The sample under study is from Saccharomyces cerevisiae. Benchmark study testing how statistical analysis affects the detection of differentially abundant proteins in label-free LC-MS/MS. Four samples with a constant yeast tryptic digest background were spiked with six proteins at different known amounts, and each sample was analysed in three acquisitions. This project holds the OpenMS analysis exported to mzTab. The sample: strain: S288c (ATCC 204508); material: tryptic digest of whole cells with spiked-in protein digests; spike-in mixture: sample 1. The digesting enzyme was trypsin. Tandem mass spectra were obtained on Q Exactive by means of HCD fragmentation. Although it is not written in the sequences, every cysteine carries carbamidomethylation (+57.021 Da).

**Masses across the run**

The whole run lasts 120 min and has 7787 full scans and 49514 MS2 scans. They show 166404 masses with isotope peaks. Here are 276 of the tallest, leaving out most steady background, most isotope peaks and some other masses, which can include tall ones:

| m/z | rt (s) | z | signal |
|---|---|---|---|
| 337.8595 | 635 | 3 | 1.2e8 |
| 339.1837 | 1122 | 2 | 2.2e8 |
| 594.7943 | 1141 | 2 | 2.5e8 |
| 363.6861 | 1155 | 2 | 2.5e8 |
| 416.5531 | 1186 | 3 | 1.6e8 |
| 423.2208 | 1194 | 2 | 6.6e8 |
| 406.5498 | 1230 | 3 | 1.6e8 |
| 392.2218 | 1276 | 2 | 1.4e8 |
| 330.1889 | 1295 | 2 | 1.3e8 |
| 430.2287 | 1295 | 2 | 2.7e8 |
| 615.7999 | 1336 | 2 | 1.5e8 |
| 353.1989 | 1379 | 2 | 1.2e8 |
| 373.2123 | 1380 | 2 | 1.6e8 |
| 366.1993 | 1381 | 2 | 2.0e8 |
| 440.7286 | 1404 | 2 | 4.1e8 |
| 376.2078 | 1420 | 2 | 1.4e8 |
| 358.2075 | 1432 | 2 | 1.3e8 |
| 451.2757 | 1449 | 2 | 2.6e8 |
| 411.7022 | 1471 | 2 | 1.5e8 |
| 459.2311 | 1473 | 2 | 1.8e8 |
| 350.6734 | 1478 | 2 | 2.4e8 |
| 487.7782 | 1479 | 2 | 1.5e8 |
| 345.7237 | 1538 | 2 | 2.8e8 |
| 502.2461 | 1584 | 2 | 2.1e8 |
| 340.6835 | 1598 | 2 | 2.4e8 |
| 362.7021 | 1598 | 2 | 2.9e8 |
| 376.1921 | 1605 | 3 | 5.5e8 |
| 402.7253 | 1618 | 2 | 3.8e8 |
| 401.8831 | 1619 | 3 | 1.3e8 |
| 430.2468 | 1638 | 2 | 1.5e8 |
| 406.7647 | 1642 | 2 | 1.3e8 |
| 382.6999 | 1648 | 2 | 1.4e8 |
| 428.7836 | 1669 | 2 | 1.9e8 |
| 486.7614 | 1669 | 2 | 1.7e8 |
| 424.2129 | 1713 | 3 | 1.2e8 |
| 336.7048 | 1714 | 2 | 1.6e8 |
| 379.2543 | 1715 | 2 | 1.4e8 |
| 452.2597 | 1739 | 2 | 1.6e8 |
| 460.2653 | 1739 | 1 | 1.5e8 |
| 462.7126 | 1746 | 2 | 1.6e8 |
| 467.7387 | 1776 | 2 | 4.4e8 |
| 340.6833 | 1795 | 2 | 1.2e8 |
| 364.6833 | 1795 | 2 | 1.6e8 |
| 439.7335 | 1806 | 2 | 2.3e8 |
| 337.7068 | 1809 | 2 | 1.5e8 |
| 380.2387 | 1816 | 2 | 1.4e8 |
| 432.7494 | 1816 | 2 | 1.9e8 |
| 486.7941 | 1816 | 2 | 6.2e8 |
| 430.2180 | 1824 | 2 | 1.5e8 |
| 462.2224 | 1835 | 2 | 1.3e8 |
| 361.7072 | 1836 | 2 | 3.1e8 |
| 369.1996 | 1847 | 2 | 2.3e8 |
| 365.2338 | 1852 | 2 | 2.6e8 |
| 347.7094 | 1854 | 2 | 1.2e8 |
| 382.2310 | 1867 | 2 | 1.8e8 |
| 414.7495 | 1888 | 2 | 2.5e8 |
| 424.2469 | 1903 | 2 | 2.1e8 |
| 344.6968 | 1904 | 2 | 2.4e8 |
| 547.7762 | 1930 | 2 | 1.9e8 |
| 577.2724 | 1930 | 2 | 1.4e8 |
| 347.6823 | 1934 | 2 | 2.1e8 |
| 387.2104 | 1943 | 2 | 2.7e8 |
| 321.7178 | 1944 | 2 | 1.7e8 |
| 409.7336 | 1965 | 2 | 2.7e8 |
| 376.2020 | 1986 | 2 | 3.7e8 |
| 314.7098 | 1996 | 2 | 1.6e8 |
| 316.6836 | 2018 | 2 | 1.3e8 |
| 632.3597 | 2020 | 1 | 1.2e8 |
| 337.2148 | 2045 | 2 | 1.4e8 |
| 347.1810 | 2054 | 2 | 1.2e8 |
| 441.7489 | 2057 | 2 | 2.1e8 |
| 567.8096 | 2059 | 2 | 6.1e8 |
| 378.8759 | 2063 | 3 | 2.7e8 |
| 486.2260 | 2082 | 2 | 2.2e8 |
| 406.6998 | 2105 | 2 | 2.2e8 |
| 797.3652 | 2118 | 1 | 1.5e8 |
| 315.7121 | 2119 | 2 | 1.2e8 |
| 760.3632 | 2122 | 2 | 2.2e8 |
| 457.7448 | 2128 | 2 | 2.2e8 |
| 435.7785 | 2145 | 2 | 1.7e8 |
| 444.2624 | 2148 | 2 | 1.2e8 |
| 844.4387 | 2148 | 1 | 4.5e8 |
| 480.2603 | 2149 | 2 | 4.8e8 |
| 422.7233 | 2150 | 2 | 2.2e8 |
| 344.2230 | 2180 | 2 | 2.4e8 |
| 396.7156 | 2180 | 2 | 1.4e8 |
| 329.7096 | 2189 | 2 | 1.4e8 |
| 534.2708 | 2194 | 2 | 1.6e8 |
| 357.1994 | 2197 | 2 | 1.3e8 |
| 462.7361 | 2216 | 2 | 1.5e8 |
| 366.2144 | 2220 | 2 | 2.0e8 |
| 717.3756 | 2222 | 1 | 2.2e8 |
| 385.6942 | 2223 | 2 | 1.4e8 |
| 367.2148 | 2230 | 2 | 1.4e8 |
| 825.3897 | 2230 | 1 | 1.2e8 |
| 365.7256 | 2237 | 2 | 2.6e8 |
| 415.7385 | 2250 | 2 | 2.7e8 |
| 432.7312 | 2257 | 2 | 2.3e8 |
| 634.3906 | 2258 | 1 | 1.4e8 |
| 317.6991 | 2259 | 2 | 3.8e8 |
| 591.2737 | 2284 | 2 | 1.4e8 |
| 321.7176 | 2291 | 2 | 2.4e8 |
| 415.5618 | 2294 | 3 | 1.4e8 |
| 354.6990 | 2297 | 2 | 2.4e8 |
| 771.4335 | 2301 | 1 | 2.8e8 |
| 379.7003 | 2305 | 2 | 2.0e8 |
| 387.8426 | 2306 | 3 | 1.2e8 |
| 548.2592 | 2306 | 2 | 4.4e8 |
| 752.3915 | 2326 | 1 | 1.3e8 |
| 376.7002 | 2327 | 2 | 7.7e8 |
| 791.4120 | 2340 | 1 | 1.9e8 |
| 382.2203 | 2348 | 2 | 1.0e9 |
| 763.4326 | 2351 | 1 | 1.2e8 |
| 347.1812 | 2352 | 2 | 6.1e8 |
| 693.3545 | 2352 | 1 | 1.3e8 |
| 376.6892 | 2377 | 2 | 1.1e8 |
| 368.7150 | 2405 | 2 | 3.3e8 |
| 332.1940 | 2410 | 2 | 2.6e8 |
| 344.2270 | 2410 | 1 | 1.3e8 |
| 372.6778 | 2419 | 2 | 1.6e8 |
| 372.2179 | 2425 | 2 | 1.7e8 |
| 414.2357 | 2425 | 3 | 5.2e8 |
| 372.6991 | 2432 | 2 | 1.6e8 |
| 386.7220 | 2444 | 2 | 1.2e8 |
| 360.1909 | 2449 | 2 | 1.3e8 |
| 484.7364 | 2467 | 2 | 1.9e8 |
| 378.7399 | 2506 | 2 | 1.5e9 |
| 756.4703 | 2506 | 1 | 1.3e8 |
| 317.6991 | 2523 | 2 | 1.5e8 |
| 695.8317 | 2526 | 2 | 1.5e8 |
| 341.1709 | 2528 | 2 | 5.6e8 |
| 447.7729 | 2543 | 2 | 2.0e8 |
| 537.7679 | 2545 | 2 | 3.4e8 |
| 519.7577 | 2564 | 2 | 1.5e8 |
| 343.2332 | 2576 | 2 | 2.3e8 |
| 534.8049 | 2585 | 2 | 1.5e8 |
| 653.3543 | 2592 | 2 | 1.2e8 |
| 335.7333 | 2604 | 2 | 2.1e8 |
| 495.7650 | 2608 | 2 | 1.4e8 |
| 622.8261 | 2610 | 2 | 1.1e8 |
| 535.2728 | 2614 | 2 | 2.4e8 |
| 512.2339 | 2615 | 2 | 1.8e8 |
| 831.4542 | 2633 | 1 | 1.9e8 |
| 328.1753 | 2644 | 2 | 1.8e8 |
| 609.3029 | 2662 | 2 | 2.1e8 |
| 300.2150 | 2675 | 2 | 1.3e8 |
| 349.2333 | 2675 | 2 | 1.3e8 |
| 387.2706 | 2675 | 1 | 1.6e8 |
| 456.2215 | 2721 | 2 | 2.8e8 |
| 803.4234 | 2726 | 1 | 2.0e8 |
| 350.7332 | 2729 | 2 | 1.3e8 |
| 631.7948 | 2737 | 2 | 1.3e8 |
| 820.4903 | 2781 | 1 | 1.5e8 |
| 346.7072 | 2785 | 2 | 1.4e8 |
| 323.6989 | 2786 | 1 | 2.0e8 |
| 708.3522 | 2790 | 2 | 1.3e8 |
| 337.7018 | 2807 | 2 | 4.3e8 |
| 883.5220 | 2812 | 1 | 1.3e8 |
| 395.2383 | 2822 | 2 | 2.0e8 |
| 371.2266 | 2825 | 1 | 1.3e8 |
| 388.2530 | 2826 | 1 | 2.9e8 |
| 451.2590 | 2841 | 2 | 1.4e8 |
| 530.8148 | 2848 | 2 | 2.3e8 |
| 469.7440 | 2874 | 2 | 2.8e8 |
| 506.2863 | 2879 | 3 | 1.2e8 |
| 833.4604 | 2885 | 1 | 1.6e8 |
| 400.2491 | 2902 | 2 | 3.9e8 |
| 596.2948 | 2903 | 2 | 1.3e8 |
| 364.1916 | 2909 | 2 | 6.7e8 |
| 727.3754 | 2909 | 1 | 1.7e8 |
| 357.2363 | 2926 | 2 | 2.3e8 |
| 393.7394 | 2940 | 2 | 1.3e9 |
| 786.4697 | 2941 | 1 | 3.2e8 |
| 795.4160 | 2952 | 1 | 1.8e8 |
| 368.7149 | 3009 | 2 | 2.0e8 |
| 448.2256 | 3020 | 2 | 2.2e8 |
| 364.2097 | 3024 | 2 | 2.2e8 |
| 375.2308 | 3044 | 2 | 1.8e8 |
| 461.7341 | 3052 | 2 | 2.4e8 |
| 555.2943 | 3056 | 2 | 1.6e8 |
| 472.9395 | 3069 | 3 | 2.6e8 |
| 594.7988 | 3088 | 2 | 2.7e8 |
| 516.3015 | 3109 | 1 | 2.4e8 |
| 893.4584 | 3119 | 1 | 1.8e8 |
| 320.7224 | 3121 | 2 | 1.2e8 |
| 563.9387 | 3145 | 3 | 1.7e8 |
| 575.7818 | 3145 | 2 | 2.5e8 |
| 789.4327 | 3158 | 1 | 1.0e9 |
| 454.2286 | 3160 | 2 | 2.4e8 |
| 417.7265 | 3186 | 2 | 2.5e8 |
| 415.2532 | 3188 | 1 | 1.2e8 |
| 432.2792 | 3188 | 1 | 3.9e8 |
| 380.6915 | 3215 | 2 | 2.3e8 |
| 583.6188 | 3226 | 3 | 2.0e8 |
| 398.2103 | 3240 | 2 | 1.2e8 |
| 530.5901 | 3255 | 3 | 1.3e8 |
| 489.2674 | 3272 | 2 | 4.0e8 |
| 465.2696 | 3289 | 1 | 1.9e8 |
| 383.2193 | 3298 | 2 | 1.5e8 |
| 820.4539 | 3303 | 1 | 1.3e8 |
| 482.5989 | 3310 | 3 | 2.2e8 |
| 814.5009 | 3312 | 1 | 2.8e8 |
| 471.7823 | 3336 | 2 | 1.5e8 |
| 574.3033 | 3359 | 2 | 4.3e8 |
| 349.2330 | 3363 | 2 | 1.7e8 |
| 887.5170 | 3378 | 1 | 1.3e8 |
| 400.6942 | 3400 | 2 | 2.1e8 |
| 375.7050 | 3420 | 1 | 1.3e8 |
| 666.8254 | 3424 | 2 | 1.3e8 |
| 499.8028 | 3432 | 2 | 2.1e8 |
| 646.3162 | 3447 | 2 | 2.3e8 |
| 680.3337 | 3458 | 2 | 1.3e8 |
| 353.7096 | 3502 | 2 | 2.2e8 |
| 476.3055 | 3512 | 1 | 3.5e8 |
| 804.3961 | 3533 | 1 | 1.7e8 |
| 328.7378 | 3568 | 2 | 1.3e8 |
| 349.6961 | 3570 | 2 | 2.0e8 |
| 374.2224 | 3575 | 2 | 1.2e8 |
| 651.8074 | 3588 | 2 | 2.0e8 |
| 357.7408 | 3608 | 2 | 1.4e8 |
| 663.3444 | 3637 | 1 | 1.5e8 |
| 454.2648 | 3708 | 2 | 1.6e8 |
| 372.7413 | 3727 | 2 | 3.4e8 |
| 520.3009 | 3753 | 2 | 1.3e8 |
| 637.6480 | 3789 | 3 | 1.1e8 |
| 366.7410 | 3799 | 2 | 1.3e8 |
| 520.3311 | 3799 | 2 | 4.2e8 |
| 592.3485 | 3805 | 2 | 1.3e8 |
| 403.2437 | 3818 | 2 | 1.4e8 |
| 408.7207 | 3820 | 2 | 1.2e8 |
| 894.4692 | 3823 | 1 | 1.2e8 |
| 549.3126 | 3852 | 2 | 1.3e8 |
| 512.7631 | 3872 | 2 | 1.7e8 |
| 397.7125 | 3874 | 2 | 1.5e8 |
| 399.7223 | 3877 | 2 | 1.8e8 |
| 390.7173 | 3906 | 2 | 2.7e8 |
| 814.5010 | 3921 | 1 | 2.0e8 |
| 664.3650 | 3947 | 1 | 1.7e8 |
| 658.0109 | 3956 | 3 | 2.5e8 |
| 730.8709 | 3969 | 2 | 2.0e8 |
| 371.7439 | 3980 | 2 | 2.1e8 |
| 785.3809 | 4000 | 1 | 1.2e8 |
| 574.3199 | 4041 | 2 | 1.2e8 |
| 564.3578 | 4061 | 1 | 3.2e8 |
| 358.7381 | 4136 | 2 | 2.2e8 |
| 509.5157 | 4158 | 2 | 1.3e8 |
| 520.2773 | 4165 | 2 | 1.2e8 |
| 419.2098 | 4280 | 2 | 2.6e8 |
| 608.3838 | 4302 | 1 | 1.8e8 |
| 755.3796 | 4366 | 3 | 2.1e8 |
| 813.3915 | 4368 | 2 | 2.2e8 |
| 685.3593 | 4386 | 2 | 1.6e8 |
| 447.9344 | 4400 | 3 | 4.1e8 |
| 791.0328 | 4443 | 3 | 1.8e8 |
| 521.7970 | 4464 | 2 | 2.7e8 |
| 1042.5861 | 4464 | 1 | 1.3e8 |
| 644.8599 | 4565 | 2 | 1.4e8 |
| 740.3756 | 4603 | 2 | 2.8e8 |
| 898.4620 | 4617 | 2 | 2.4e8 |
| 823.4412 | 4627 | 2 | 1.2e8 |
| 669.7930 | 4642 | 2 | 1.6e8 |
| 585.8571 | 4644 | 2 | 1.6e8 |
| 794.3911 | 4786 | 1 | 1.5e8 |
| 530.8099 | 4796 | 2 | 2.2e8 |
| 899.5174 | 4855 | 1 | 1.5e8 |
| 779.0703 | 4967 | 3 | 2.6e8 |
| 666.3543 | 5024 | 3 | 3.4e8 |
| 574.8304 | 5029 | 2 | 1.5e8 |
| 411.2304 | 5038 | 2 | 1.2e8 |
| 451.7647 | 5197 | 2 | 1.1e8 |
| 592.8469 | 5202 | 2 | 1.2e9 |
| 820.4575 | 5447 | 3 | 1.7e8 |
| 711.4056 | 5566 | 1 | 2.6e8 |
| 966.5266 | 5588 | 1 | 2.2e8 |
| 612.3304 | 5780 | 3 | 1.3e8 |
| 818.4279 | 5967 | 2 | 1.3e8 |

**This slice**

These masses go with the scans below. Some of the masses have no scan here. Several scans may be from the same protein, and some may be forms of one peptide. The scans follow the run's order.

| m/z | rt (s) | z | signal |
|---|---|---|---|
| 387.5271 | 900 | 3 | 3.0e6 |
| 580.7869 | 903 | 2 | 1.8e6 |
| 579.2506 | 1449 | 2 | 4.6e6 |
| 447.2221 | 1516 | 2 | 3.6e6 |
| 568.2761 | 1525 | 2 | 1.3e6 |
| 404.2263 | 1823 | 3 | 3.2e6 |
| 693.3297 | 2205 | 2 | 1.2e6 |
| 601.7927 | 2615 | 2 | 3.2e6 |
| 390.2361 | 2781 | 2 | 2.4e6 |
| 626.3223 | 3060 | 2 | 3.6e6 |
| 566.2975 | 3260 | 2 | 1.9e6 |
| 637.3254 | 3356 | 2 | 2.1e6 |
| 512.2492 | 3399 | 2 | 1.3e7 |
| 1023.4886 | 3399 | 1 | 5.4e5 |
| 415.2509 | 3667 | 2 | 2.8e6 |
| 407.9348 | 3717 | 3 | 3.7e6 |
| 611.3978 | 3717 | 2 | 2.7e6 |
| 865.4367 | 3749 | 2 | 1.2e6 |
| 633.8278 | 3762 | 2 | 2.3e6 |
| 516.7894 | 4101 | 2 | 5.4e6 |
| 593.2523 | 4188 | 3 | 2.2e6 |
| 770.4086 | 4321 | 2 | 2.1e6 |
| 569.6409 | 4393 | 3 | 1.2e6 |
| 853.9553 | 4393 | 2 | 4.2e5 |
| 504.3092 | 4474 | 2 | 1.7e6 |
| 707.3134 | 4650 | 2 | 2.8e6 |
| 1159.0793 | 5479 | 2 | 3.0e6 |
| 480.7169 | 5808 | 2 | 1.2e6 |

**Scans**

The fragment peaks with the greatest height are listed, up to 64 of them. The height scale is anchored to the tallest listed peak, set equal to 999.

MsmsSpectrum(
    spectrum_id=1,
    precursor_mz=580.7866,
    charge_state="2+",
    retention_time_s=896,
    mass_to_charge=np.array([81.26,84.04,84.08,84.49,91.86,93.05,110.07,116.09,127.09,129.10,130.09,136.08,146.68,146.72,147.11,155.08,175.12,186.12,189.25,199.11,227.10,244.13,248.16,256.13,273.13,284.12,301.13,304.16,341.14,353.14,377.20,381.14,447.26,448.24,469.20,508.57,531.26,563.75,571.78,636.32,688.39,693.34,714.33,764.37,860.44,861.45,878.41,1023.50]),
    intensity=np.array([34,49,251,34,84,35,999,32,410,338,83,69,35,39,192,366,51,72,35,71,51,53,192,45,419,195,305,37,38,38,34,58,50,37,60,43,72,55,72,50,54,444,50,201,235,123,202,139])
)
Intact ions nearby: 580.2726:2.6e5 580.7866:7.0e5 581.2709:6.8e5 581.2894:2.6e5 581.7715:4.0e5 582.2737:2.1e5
Sequences that fit:
1) HYGDLQGKDK | 0.99
Protein: Phosphoglycerate mutase 1 (GPM1, P00950)
Peak labels: 147.11 y1 | 447.26 y4 | 688.39 y6 | 860.44 y8 | 1023.50 y9 | 301.13 b2 | 714.33 b6 | 129.10 y1-H2O | 130.09 y1-NH3 | 244.13 y2-H2O | 273.13 a2 | 571.78 prec-H2O^2+ | 186.12 internal GK | 84.04 imm Q-NH3 | 84.08 imm K-NH3 | 110.07 imm H | 136.08 imm Y

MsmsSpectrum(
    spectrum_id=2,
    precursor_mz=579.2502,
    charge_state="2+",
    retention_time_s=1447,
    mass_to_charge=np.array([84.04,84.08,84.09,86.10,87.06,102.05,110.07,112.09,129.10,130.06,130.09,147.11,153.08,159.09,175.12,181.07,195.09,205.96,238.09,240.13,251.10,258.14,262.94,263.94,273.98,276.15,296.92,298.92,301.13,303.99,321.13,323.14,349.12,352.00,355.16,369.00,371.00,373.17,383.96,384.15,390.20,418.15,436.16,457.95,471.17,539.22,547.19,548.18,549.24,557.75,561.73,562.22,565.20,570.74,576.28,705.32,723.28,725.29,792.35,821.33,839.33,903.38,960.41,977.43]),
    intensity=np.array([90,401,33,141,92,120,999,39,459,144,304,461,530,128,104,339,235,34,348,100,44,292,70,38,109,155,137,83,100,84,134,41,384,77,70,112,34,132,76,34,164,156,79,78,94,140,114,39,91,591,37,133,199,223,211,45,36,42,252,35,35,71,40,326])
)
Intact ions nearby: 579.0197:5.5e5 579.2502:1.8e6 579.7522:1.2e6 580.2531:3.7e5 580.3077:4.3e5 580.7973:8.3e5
Sequences that fit:
1) [Carbamyl]-HGQSEWNEK | 0.90
Protein: Phosphoglycerate mutase 1 (GPM1, P00950)
Peak labels: 147.11 y1 | 276.15 y2 | 390.20 y3 | 576.28 y4 | 705.32 y5 | 792.35 y6 | 977.43 y8 | 181.07 b1 | 238.09 b2 | 129.10 y1-H2O | 130.09 y1-NH3 | 258.14 y2-H2O | 373.17 y3-NH3 | 903.38 y7-NH3 | 960.41 y8-NH3 | 349.12 b3-NH3 | 436.16 b4-NH3 | 565.20 b5-NH3 | 153.08 a1 | 570.74 prec-NH3^2+ | 301.13 internal WN | 84.04 imm E-H2O | 84.08 imm K-NH3 | 87.06 imm N | 102.05 imm E | 110.07 imm H | 159.09 imm W

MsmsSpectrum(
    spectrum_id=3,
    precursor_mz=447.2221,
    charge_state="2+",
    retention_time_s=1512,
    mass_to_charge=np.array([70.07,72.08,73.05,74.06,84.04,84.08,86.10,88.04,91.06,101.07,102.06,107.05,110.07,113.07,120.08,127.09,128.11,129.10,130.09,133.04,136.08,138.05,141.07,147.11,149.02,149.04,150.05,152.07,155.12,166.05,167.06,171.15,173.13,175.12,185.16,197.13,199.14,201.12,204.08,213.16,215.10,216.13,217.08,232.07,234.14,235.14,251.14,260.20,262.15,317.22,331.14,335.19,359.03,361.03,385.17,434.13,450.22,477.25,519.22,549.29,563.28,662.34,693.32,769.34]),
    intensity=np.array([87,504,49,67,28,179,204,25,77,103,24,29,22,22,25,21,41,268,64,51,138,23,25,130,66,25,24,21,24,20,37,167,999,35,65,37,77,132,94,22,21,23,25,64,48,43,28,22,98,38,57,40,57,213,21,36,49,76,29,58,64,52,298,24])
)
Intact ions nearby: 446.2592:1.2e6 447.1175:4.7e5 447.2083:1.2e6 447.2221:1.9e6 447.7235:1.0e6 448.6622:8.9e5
Sequences that fit:
1) TVSECGLK | 0.99
Protein: UV excision repair protein RAD23 (RAD23, P32628)
Peak labels: 147.11 y1 | 260.20 y2 | 317.22 y3 | 477.25 y4 | 693.32 y6 | 201.12 b2 | 129.10 y1-H2O | 130.09 y1-NH3 | 74.06 a1 | 173.13 a2 | 217.08 internal SE | 331.14 internal CGL | 434.13 internal SECG | 72.08 imm V | 84.04 imm E-H2O | 84.08 imm K-NH3 | 86.10 imm L/I | 102.06 imm E | 133.04 imm C(cam)

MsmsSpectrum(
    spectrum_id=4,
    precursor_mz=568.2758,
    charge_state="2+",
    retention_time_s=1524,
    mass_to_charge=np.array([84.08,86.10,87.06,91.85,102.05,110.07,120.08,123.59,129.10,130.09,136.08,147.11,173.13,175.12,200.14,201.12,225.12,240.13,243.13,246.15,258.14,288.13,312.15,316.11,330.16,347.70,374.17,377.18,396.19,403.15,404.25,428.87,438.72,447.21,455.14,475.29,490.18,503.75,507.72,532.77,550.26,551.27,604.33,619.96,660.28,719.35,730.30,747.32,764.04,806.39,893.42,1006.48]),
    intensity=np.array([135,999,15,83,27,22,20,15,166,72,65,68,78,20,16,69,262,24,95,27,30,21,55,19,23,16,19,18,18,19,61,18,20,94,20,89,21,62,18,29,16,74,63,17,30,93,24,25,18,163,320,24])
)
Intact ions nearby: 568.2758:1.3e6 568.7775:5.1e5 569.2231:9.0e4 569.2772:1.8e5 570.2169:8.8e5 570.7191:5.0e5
Sequences that fit:
1) [Acetyl]-SISSDEAKEK | 0.99
Protein: Proteasome component ECM29 (ECM29, P38737)
Peak labels: 147.11 y1 | 404.25 y3 | 475.29 y4 | 604.33 y5 | 719.35 y6 | 806.39 y7 | 893.42 y8 | 447.21 y8^2+ | 503.75 y9^2+ | 243.13 b2 | 330.16 b3 | 129.10 y1-H2O | 130.09 y1-NH3 | 258.14 y2-H2O | 225.12 b2-H2O | 312.15 b3-H2O | 102.05 a1 | 173.13 internal IS-CO | 200.14 internal AK | 201.12 internal IS | 316.11 internal DEA | 403.15 internal SDEA | 84.08 imm K-NH3 | 86.10 imm L/I

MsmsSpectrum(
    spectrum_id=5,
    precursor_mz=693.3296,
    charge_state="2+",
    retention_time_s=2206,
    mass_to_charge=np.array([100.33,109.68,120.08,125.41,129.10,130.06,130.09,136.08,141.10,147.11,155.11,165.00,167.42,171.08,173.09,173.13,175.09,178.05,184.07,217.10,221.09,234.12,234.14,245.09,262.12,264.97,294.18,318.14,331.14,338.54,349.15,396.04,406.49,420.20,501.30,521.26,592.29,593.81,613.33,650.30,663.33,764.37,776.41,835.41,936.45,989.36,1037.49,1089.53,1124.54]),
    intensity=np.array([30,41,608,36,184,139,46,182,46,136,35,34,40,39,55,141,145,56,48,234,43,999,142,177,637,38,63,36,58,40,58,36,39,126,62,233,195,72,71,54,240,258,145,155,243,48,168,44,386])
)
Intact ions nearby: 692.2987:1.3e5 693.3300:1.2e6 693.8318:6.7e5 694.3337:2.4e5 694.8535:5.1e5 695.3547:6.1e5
Sequences that fit:
1) NFSTTATAATGESK | 0.99
Protein: Transcriptional activator HAA1 (HAA1, Q12753)
Peak labels: 147.11 y1 | 234.14 y2 | 420.20 y4 | 521.26 y5 | 592.29 y6 | 663.33 y7 | 764.37 y8 | 835.41 y9 | 936.45 y10 | 1037.49 y11 | 1124.54 y12 | 262.12 b2 | 349.15 b3 | 129.10 y1-H2O | 130.09 y1-NH3 | 245.09 b2-NH3 | 331.14 b3-H2O | 234.12 a2 | 173.09 internal TA | 120.08 imm F

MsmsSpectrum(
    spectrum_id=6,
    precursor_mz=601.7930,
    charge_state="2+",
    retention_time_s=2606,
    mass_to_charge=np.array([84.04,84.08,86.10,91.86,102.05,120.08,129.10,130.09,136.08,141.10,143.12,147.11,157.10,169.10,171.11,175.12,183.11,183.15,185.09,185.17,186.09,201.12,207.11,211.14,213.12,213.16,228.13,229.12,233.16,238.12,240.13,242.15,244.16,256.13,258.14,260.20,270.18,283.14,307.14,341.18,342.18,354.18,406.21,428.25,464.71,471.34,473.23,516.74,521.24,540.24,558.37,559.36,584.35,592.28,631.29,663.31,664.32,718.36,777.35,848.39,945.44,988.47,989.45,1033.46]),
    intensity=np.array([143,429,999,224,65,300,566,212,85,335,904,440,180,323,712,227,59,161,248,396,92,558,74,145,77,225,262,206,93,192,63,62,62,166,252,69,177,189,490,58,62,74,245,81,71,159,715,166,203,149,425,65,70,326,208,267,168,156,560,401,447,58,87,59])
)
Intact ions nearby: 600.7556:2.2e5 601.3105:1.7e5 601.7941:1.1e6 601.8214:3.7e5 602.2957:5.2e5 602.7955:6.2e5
Sequences that fit:
1) GLSPANAADVCK | 0.99
Protein: Vacuolar protein sorting/targeting protein VPS10 (PEP1, P32319)
Peak labels: 147.11 y1 | 307.14 y2 | 406.21 y3 | 521.24 y4 | 592.28 y5 | 663.31 y6 | 777.35 y7 | 848.39 y8 | 945.44 y9 | 473.23 y9^2+ | 516.74 y10^2+ | 171.11 b2 | 258.14 b3 | 129.10 y1-H2O | 130.09 y1-NH3 | 464.71 y9-NH3^2+ | 240.13 b3-H2O | 143.12 a2 | 141.10 internal PA-CO | 157.10 internal SP-CO | 169.10 internal PA | 183.11 internal LS-H2O | 185.09 internal SP | 186.09 internal AN | 201.12 internal LS | 238.12 internal SPA-H2O | 256.13 internal SPA | 283.14 internal PAN | 354.18 internal PANA | 540.24 internal PANAAD | 84.08 imm K-NH3 | 86.10 imm L/I

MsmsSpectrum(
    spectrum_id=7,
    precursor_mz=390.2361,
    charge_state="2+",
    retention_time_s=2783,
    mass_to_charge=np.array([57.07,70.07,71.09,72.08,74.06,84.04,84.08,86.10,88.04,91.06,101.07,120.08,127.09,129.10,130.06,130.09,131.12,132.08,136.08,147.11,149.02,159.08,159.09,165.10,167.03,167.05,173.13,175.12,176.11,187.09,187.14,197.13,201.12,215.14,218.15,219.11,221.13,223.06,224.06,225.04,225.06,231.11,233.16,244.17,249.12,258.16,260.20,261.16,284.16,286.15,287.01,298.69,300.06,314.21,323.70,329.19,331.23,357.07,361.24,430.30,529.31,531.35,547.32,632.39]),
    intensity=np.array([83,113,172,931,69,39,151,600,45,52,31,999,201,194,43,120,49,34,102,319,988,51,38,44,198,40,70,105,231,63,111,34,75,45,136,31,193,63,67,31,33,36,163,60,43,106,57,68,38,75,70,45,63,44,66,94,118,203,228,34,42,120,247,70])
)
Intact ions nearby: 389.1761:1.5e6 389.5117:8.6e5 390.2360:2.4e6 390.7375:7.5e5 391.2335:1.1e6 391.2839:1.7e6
Sequences that fit:
1) FTTVLAK | 0.99
Protein: Proteasome component ECM29 (ECM29, P38737)
Peak labels: 147.11 y1 | 218.15 y2 | 331.23 y3 | 430.30 y4 | 531.35 y5 | 632.39 y6 | 249.12 b2 | 129.10 y1-H2O | 130.09 y1-NH3 | 201.12 y2-NH3 | 314.21 y3-NH3 | 231.11 b2-H2O | 221.13 a2 | 72.08 imm V | 74.06 imm T | 84.08 imm K-NH3 | 86.10 imm L/I | 120.08 imm F

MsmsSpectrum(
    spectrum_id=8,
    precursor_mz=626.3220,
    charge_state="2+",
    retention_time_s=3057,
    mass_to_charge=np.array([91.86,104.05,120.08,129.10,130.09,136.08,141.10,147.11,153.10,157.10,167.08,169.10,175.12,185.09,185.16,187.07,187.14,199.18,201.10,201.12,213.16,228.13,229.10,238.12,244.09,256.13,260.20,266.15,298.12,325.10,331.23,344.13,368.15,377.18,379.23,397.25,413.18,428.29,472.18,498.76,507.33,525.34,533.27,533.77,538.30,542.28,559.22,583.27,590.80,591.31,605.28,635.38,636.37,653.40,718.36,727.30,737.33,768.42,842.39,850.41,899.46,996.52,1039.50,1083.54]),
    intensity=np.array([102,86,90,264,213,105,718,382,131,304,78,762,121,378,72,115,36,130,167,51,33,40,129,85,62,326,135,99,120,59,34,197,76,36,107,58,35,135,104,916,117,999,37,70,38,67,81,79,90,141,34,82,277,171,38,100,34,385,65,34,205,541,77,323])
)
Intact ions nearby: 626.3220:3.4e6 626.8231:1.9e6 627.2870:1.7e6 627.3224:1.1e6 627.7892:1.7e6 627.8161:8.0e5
Sequences that fit:
1) APSPMDQPPAIK | 0.99
Protein: Uncharacterized protein YPR063C (YPR063C, Q12160)
Peak labels: 147.11 y1 | 260.20 y2 | 331.23 y3 | 428.29 y4 | 525.34 y5 | 653.40 y6 | 768.42 y7 | 899.46 y8 | 996.52 y9 | 498.76 y9^2+ | 1083.54 y10 | 542.28 y10^2+ | 590.80 y11^2+ | 169.10 b2 | 256.13 b3 | 727.30 b7 | 129.10 y1-H2O | 130.09 y1-NH3 | 636.37 y6-NH3 | 533.27 y10-H2O^2+ | 238.12 b3-H2O | 141.10 a2 | 228.13 a3 | 157.10 internal PS-CO | 167.08 internal PS-H2O | 185.09 internal PS | 201.10 internal PM-CO | 229.10 internal PM | 244.09 internal DQ | 266.15 internal PPA | 344.13 internal PMD | 379.23 internal PPAI | 413.18 internal PSPM | 472.18 internal PMDQ | 104.05 imm M

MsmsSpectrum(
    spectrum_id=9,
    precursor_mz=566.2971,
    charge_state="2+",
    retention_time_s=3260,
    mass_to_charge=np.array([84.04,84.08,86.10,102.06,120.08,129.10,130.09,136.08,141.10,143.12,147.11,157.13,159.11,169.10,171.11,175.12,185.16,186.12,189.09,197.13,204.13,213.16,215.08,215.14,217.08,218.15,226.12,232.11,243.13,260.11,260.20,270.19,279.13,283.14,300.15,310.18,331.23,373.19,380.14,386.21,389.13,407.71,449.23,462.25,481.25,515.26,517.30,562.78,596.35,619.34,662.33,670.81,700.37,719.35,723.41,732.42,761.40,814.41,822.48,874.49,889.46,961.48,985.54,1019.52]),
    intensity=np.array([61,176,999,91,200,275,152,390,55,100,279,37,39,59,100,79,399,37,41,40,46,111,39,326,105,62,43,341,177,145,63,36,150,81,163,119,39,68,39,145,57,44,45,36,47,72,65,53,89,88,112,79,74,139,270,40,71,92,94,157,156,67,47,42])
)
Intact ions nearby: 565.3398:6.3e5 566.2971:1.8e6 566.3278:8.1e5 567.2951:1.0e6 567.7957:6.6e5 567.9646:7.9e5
Sequences that fit:
1) LEGISDADIAK | 0.99
Protein: Phosphoglycerate mutase 1 (GPM1, P00950)
Peak labels: 147.11 y1 | 218.15 y2 | 331.23 y3 | 517.30 y5 | 719.35 y7 | 889.46 y9 | 243.13 b2 | 300.15 b3 | 129.10 y1-H2O | 130.09 y1-NH3 | 215.14 a2 | 389.13 internal SDAD | 84.04 imm E-H2O | 84.08 imm K-NH3 | 86.10 imm L/I | 102.06 imm E

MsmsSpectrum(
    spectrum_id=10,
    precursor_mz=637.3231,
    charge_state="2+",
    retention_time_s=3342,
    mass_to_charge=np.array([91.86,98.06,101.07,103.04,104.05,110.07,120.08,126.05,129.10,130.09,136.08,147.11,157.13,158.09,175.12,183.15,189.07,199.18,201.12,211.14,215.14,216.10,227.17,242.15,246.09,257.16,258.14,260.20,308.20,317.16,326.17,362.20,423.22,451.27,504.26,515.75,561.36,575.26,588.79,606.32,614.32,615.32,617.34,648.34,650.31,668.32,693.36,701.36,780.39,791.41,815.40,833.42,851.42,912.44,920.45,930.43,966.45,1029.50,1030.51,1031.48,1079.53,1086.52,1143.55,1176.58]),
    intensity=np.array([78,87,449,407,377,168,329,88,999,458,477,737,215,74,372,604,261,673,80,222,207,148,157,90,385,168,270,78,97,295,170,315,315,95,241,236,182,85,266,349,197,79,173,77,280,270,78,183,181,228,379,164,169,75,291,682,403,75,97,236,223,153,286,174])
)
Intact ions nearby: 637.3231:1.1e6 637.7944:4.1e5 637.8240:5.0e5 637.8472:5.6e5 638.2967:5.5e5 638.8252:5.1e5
Sequences that fit:
1) PPIDASSPFSQK | 0.99
Protein: Phosphoglycerate mutase 1 (GPM1, P00950)
Peak labels: 147.11 y1 | 362.20 y3 | 606.32 y5 | 693.36 y6 | 780.39 y7 | 851.42 y8 | 966.45 y9 | 1079.53 y10 | 1176.58 y11 | 588.79 y11^2+ | 308.20 b3 | 423.22 b4 | 668.32 b7 | 912.44 b9 | 129.10 y1-H2O | 130.09 y1-NH3 | 257.16 y2-H2O | 258.14 y2-NH3 | 833.42 y8-H2O | 650.31 b7-H2O | 326.17 internal PID | 101.07 imm Q | 120.08 imm F

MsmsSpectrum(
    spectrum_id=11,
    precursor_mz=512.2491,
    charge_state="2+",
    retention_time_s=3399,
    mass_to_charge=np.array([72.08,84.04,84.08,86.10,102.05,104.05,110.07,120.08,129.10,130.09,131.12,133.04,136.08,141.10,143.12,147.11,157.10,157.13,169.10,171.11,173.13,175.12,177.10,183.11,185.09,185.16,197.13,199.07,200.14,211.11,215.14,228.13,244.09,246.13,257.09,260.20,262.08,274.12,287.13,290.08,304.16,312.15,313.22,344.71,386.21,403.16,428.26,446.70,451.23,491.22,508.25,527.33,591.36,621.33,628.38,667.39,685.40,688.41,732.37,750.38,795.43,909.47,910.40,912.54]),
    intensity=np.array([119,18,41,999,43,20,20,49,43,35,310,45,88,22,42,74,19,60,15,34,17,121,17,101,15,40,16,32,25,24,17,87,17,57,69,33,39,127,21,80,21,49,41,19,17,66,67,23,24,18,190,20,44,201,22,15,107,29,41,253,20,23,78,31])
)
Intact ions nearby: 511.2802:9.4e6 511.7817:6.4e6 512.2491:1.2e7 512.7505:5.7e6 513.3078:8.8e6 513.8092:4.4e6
Sequences that fit:
1) LCELGFER | 0.99
Protein: UV excision repair protein RAD23 (RAD23, P32628)
Peak labels: 175.12 y1 | 304.16 y2 | 451.23 y3 | 508.25 y4 | 621.33 y5 | 750.38 y6 | 910.40 y7 | 274.12 b2 | 403.16 b3 | 287.13 y2-NH3 | 491.22 y4-NH3 | 732.37 y6-H2O | 446.70 y7-H2O^2+ | 246.13 a2 | 143.12 internal LG-CO | 171.11 internal LG | 262.08 internal CE-CO | 290.08 internal CE | 84.04 imm E-H2O | 86.10 imm L/I | 102.05 imm E | 120.08 imm F | 133.04 imm C(cam)

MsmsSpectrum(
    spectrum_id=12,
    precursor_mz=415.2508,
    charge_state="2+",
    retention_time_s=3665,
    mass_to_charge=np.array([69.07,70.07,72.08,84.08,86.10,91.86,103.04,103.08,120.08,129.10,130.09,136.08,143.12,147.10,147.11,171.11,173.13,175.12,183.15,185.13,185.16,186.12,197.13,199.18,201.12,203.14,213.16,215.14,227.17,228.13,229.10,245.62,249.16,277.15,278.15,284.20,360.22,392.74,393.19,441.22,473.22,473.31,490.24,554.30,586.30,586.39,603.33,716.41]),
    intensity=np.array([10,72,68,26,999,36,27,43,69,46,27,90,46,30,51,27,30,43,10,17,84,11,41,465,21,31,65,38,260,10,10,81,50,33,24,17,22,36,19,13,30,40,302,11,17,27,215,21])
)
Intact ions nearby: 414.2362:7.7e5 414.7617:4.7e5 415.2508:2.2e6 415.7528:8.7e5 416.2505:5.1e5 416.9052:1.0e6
Sequences that fit:
1) IILPMSR | 0.99
Protein: Vacuolar protein sorting/targeting protein VPS10 (PEP1, P32319)
Peak labels: 175.12 y1 | 393.19 y3 | 490.24 y4 | 245.62 y4^2+ | 603.33 y5 | 716.41 y6 | 227.17 b2 | 473.22 y4-NH3 | 586.30 y5-NH3 | 199.18 a2 | 229.10 internal PM | 70.07 imm P | 86.10 imm L/I

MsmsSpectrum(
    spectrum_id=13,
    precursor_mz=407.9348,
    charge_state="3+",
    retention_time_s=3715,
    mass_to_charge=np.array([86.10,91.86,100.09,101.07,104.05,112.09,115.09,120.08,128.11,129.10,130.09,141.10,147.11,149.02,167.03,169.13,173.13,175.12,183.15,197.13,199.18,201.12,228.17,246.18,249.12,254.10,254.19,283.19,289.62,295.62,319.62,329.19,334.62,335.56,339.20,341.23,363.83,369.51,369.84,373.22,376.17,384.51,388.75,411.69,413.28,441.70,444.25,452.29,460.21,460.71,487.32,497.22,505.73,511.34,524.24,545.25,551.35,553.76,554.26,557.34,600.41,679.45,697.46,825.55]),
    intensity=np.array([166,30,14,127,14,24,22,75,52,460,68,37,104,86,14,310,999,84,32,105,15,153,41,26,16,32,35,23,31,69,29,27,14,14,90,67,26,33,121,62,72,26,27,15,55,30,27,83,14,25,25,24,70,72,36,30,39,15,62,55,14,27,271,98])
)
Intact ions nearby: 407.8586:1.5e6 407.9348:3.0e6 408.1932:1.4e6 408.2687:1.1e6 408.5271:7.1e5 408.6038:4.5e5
Sequences that fit:
1) TVPVKPLQLVK | 0.99
Protein: Vacuolar protein sorting/targeting protein VPS10 (PEP1, P32319)
Peak labels: 147.11 y1 | 246.18 y2 | 487.32 y4 | 600.41 y5 | 697.46 y6 | 825.55 y7 | 413.28 y7^2+ | 511.34 y9^2+ | 341.23 y9^3+ | 201.12 b2 | 129.10 y1-H2O | 130.09 y1-NH3 | 228.17 y2-H2O | 173.13 a2 | 169.13 internal VP-CO | 197.13 internal VP | 339.20 internal PLQ | 452.29 internal PLQL | 551.35 internal PLQLV | 86.10 imm L/I | 101.07 imm Q

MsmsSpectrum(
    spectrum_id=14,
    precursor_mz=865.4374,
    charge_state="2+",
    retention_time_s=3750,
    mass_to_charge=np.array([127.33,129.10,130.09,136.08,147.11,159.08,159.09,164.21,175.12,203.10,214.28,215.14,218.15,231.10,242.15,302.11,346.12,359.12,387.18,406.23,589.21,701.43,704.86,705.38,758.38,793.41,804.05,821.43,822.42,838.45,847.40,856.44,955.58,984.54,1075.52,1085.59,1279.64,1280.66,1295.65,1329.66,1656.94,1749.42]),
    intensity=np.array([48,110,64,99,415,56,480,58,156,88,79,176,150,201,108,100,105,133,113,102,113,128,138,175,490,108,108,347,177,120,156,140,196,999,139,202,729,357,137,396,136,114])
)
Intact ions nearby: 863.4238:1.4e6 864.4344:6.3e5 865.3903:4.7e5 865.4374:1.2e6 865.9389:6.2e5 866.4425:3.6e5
Sequences that fit:
1) LTWDETPADRVEVAK | 0.99
Protein: Pre-rRNA-processing protein ESF1 (ESF1, Q06344)
Peak labels: 147.11 y1 | 218.15 y2 | 701.43 y6 | 984.54 y9 | 1085.59 y10 | 1329.66 y12 | 758.38 y13^2+ | 215.14 b2 | 129.10 y1-H2O | 130.09 y1-NH3 | 856.44 prec-H2O^2+ | 203.10 internal ET-CO | 231.10 internal ET | 302.11 internal WD | 346.12 internal DET | 159.09 imm W

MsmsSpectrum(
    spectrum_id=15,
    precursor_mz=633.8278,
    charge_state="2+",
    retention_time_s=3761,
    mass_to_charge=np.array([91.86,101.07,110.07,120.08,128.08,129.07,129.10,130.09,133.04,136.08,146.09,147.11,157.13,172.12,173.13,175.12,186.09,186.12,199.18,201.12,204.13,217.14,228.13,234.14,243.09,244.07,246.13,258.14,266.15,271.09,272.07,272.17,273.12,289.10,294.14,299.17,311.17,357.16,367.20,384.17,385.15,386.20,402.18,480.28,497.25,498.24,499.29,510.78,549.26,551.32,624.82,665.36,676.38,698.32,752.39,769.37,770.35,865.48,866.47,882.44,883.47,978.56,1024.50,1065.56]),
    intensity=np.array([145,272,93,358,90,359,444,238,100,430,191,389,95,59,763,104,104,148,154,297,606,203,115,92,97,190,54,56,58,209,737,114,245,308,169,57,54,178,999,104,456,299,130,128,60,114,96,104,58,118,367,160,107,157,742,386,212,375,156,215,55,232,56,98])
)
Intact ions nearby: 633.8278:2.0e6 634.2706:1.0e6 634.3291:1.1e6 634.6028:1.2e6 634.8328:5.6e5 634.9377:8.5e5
Sequences that fit:
1) QCLISNAIYGK | 0.99
Protein: Proteasome component ECM29 (ECM29, P38737)
Peak labels: 147.11 y1 | 204.13 y2 | 367.20 y3 | 480.28 y4 | 551.32 y5 | 665.36 y6 | 752.39 y7 | 865.48 y8 | 978.56 y9 | 289.10 b2 | 402.18 b3 | 129.10 y1-H2O | 130.09 y1-NH3 | 186.12 y2-H2O | 271.09 b2-H2O | 272.07 b2-NH3 | 384.17 b3-H2O | 385.15 b3-NH3 | 497.25 b4-H2O | 498.24 b4-NH3 | 698.32 b6-H2O | 769.37 b7-H2O | 770.35 b7-NH3 | 882.44 b8-H2O | 101.07 a1 | 624.82 prec-H2O^2+ | 173.13 internal IS-CO | 186.09 internal NA | 201.12 internal IS | 273.12 internal SNA | 299.17 internal NAI | 386.20 internal ISNA | 133.04 imm C(cam) | 136.08 imm Y

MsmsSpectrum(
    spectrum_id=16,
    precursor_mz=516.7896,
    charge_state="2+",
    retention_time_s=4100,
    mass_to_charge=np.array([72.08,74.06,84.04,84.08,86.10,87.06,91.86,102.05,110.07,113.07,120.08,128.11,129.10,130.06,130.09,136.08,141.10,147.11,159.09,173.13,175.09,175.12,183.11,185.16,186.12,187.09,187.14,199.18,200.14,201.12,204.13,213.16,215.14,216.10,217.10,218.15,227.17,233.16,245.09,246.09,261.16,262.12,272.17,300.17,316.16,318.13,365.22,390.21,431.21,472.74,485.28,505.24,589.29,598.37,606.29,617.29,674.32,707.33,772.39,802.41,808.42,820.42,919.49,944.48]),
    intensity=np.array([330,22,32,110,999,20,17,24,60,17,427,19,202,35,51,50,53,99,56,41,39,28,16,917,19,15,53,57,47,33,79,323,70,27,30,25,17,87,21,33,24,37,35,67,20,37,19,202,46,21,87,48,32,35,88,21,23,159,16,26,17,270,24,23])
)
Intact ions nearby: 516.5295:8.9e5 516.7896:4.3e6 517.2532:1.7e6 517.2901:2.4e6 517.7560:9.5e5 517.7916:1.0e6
Sequences that fit:
1) LVLTTDWGK | 0.99
Protein: Vacuolar protein sorting/targeting protein VPS10 (PEP1, P32319)
Peak labels: 147.11 y1 | 204.13 y2 | 390.21 y3 | 505.24 y4 | 606.29 y5 | 707.33 y6 | 820.42 y7 | 919.49 y8 | 213.16 b2 | 129.10 y1-H2O | 130.09 y1-NH3 | 186.12 y2-H2O | 802.41 y7-H2O | 185.16 a2 | 187.14 internal LT-CO | 215.14 internal LT | 318.13 internal TTD | 431.21 internal LTTD | 72.08 imm V | 74.06 imm T | 84.08 imm K-NH3 | 86.10 imm L/I | 159.09 imm W

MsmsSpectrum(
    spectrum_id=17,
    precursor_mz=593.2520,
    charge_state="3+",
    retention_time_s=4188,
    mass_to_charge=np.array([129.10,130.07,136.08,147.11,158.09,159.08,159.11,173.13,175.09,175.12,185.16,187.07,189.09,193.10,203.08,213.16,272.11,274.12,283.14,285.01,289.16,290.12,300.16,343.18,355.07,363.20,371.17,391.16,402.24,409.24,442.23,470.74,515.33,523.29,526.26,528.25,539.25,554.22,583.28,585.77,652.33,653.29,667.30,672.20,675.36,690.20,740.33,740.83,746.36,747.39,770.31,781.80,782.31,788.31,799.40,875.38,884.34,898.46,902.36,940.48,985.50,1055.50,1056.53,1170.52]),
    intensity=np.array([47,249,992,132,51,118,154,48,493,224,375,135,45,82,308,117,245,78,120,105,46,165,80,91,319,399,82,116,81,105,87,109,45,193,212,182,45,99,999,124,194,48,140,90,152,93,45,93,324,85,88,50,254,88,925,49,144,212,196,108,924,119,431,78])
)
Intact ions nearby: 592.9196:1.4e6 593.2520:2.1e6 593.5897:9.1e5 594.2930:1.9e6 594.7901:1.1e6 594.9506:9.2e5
Sequences that fit: no confident match

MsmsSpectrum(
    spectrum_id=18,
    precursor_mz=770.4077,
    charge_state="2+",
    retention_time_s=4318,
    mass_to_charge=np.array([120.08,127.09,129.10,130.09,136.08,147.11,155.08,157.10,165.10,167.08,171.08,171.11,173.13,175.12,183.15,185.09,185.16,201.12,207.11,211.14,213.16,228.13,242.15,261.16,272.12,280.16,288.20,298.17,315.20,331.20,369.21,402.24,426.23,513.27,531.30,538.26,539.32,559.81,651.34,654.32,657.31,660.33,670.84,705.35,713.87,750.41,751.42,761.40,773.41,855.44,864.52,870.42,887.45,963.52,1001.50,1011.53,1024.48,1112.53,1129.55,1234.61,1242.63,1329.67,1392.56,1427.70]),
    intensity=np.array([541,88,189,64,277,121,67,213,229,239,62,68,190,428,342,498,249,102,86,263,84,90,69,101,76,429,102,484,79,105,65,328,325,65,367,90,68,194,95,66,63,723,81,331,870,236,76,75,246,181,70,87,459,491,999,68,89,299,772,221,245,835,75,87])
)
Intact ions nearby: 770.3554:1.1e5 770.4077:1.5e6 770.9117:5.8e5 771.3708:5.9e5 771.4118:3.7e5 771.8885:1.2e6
Sequences that fit:
1) IPSLQNNIEENLR | 0.99
Protein: Proteasome component ECM29 (ECM29, P38737)
Peak labels: 175.12 y1 | 288.20 y2 | 402.24 y3 | 660.33 y5 | 773.41 y6 | 887.45 y7 | 1001.50 y8 | 1129.55 y9 | 1242.63 y10 | 1329.67 y11 | 713.87 y12^2+ | 211.14 b2 | 298.17 b3 | 539.32 b5 | 513.27 y4-H2O | 1112.53 y9-NH3 | 705.35 y12-NH3^2+ | 280.16 b3-H2O | 1234.61 b11-H2O | 183.15 a2 | 761.40 prec-H2O^2+ | 157.10 internal PS-CO | 167.08 internal PS-H2O | 173.13 internal SL-CO | 185.09 internal PS | 201.12 internal SL | 228.13 internal NI | 242.15 internal LQ | 426.23 internal PSLQ | 654.32 internal PSLQNN

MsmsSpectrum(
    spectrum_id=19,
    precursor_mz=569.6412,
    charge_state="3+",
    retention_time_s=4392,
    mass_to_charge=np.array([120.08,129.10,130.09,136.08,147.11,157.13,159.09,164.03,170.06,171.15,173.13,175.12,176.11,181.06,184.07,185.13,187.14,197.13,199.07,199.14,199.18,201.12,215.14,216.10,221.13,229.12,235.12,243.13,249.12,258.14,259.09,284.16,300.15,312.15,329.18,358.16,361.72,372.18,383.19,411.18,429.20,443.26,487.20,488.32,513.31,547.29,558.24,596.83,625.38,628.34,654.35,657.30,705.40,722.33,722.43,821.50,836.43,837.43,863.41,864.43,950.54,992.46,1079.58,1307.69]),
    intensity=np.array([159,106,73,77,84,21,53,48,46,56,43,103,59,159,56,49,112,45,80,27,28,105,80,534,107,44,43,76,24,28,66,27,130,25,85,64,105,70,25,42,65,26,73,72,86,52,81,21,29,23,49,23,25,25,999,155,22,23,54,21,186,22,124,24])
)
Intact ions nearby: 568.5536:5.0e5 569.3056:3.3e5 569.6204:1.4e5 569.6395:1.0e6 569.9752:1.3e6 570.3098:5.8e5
Sequences that fit:
1) SQIADLEEVPHTIVR | 0.99
Protein: Nicotinamide/nicotinic acid mononucleotide adenylyltransferase 2 (NMA2, P53204)
Peak labels: 175.12 y1 | 488.32 y4 | 625.38 y5 | 722.43 y6 | 361.72 y6^2+ | 821.50 y7 | 950.54 y8 | 1079.58 y9 | 596.83 y10^2+ | 1307.69 y11 | 654.35 y11^2+ | 216.10 b2 | 329.18 b3 | 705.40 y6-NH3 | 199.07 b2-NH3 | 312.15 b3-NH3 | 383.19 b4-NH3 | 157.13 internal IA-CO | 185.13 internal IA | 187.14 internal TI-CO | 197.13 internal VP | 201.12 internal DL-CO | 215.14 internal TI | 229.12 internal DL | 235.12 internal PH | 243.13 internal LE | 259.09 internal EE | 300.15 internal IAD | 358.16 internal DLE | 372.18 internal LEE | 429.20 internal ADLE | 487.20 internal DLEE

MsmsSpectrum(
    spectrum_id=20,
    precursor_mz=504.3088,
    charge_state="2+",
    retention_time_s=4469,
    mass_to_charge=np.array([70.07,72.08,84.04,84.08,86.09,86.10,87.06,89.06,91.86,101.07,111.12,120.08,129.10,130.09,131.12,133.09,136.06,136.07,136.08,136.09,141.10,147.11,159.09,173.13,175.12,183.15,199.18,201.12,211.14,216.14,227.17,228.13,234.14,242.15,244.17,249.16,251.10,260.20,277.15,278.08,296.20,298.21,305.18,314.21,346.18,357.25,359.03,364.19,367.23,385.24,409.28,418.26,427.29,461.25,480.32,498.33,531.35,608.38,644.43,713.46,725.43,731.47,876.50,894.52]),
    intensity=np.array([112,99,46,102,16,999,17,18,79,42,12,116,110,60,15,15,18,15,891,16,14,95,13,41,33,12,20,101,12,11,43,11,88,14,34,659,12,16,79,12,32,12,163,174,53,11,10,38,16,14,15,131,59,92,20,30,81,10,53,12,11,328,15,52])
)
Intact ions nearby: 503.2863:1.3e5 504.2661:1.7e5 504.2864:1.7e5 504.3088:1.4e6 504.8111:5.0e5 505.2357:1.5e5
Sequences that fit:
1) LYSLLLASK | 0.99
Protein: Proteasome component ECM29 (ECM29, P38737)
Peak labels: 147.11 y1 | 234.14 y2 | 305.18 y3 | 418.26 y4 | 531.35 y5 | 644.43 y6 | 731.47 y7 | 894.52 y8 | 277.15 b2 | 364.19 b3 | 129.10 y1-H2O | 130.09 y1-NH3 | 216.14 y2-H2O | 201.12 y4-NH3^2+ | 314.21 y6-NH3^2+ | 713.46 y7-H2O | 346.18 b3-H2O | 249.16 a2 | 199.18 internal LL-CO | 227.17 internal LL | 251.10 internal YS | 298.21 internal LLA | 385.24 internal LLAS | 427.29 internal SLLL | 84.08 imm K-NH3 | 86.10 imm L/I | 136.08 imm Y

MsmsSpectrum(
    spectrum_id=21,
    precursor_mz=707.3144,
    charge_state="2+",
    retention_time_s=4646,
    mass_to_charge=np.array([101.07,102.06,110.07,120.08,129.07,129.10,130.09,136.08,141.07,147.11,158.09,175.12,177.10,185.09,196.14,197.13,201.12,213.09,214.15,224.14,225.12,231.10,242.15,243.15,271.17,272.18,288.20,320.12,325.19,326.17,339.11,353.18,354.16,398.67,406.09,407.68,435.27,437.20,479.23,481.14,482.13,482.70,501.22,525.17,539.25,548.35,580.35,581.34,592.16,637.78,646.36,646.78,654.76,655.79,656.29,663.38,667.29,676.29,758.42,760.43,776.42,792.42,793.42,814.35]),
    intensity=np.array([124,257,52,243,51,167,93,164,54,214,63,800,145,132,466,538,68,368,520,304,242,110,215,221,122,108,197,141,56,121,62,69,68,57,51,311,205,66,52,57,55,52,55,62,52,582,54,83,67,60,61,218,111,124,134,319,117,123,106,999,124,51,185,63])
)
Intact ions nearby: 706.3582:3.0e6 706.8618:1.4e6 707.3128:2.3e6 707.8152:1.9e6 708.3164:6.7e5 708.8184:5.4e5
Sequences that fit: unknown

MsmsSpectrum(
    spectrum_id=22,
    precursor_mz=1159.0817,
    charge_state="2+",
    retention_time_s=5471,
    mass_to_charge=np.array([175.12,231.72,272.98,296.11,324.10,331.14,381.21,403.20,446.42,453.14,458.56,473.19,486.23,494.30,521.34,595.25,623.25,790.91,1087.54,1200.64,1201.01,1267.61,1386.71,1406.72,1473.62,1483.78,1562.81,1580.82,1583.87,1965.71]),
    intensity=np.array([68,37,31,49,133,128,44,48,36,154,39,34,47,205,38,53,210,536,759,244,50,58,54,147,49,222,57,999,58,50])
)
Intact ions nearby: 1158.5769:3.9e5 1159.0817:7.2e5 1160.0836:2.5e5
Sequences that fit: no peptide assigned

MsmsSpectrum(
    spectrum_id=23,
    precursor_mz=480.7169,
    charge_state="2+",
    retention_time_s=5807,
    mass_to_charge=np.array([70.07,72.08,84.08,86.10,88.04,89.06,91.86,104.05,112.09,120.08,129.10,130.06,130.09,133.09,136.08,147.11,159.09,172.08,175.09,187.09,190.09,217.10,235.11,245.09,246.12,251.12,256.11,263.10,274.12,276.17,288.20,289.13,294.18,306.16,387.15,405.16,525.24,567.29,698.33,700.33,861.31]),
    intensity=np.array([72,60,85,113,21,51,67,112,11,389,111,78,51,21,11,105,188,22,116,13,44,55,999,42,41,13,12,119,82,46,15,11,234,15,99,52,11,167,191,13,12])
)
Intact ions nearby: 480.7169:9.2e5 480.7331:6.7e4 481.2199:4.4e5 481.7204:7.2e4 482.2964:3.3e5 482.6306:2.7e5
Sequences that fit: unidentified

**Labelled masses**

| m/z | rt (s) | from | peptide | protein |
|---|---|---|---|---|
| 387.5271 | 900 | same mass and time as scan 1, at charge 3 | HYGDLQGKDK | GPM1 |
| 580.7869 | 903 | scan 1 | HYGDLQGKDK | GPM1 |
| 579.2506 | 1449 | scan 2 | [Carbamyl]-HGQSEWNEK | GPM1 |
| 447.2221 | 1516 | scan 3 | TVSECGLK | RAD23 |
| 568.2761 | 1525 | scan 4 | [Acetyl]-SISSDEAKEK | ECM29 |
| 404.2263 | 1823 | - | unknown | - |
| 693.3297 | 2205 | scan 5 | NFSTTATAATGESK | HAA1 |
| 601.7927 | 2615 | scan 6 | GLSPANAADVCK | PEP1 |
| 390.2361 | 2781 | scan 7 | FTTVLAK | ECM29 |
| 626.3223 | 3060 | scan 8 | APSPMDQPPAIK | YPR063C |
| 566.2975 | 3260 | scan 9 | LEGISDADIAK | GPM1 |
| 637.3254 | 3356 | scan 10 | PPIDASSPFSQK | GPM1 |
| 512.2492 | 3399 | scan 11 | LCELGFER | RAD23 |
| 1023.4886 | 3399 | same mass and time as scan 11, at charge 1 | LCELGFER | RAD23 |
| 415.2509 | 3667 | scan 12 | IILPMSR | PEP1 |
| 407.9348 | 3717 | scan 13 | TVPVKPLQLVK | PEP1 |
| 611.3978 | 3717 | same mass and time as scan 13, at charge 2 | TVPVKPLQLVK | PEP1 |
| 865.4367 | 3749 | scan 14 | LTWDETPADRVEVAK | ESF1 |
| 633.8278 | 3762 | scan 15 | QCLISNAIYGK | ECM29 |
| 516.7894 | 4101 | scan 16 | LVLTTDWGK | PEP1 |
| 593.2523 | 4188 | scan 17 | unknown | - |
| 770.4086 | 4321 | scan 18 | IPSLQNNIEENLR | ECM29 |
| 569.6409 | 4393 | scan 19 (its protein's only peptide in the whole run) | SQIADLEEVPHTIVR | NMA2 (rests on one peptide) |
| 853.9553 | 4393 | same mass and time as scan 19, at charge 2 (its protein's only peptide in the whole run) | SQIADLEEVPHTIVR | NMA2 (rests on one peptide) |
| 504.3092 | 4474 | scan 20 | LYSLLLASK | ECM29 |
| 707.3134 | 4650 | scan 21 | unknown | - |
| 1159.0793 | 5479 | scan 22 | unknown | - |
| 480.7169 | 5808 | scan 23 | unknown | - |

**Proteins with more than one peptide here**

- Scans 1, 2, 9 and 10: 4 peptides of Phosphoglycerate mutase 1 (GPM1, P00950). These scans cover residues 9-17, 89-98, 122-133 and 193-203 of its 247 residues.
- Scans 3 and 11: 2 peptides of UV excision repair protein RAD23 (RAD23, P32628). These scans cover residues 56-63 and 364-371 of its 398 residues.
- Scans 4, 7, 15, 18 and 20: 5 peptides of Proteasome component ECM29 (ECM29, P38737). These scans cover residues 2-11, 100-108, 624-634, 1247-1253 and 1836-1848 of its 1868 residues.
- Scans 6, 12, 13 and 16: 4 peptides of Vacuolar protein sorting/targeting protein VPS10 (PEP1, P32319). These scans cover residues 249-257, 331-337, 689-699 and 1330-1341 of its 1579 residues.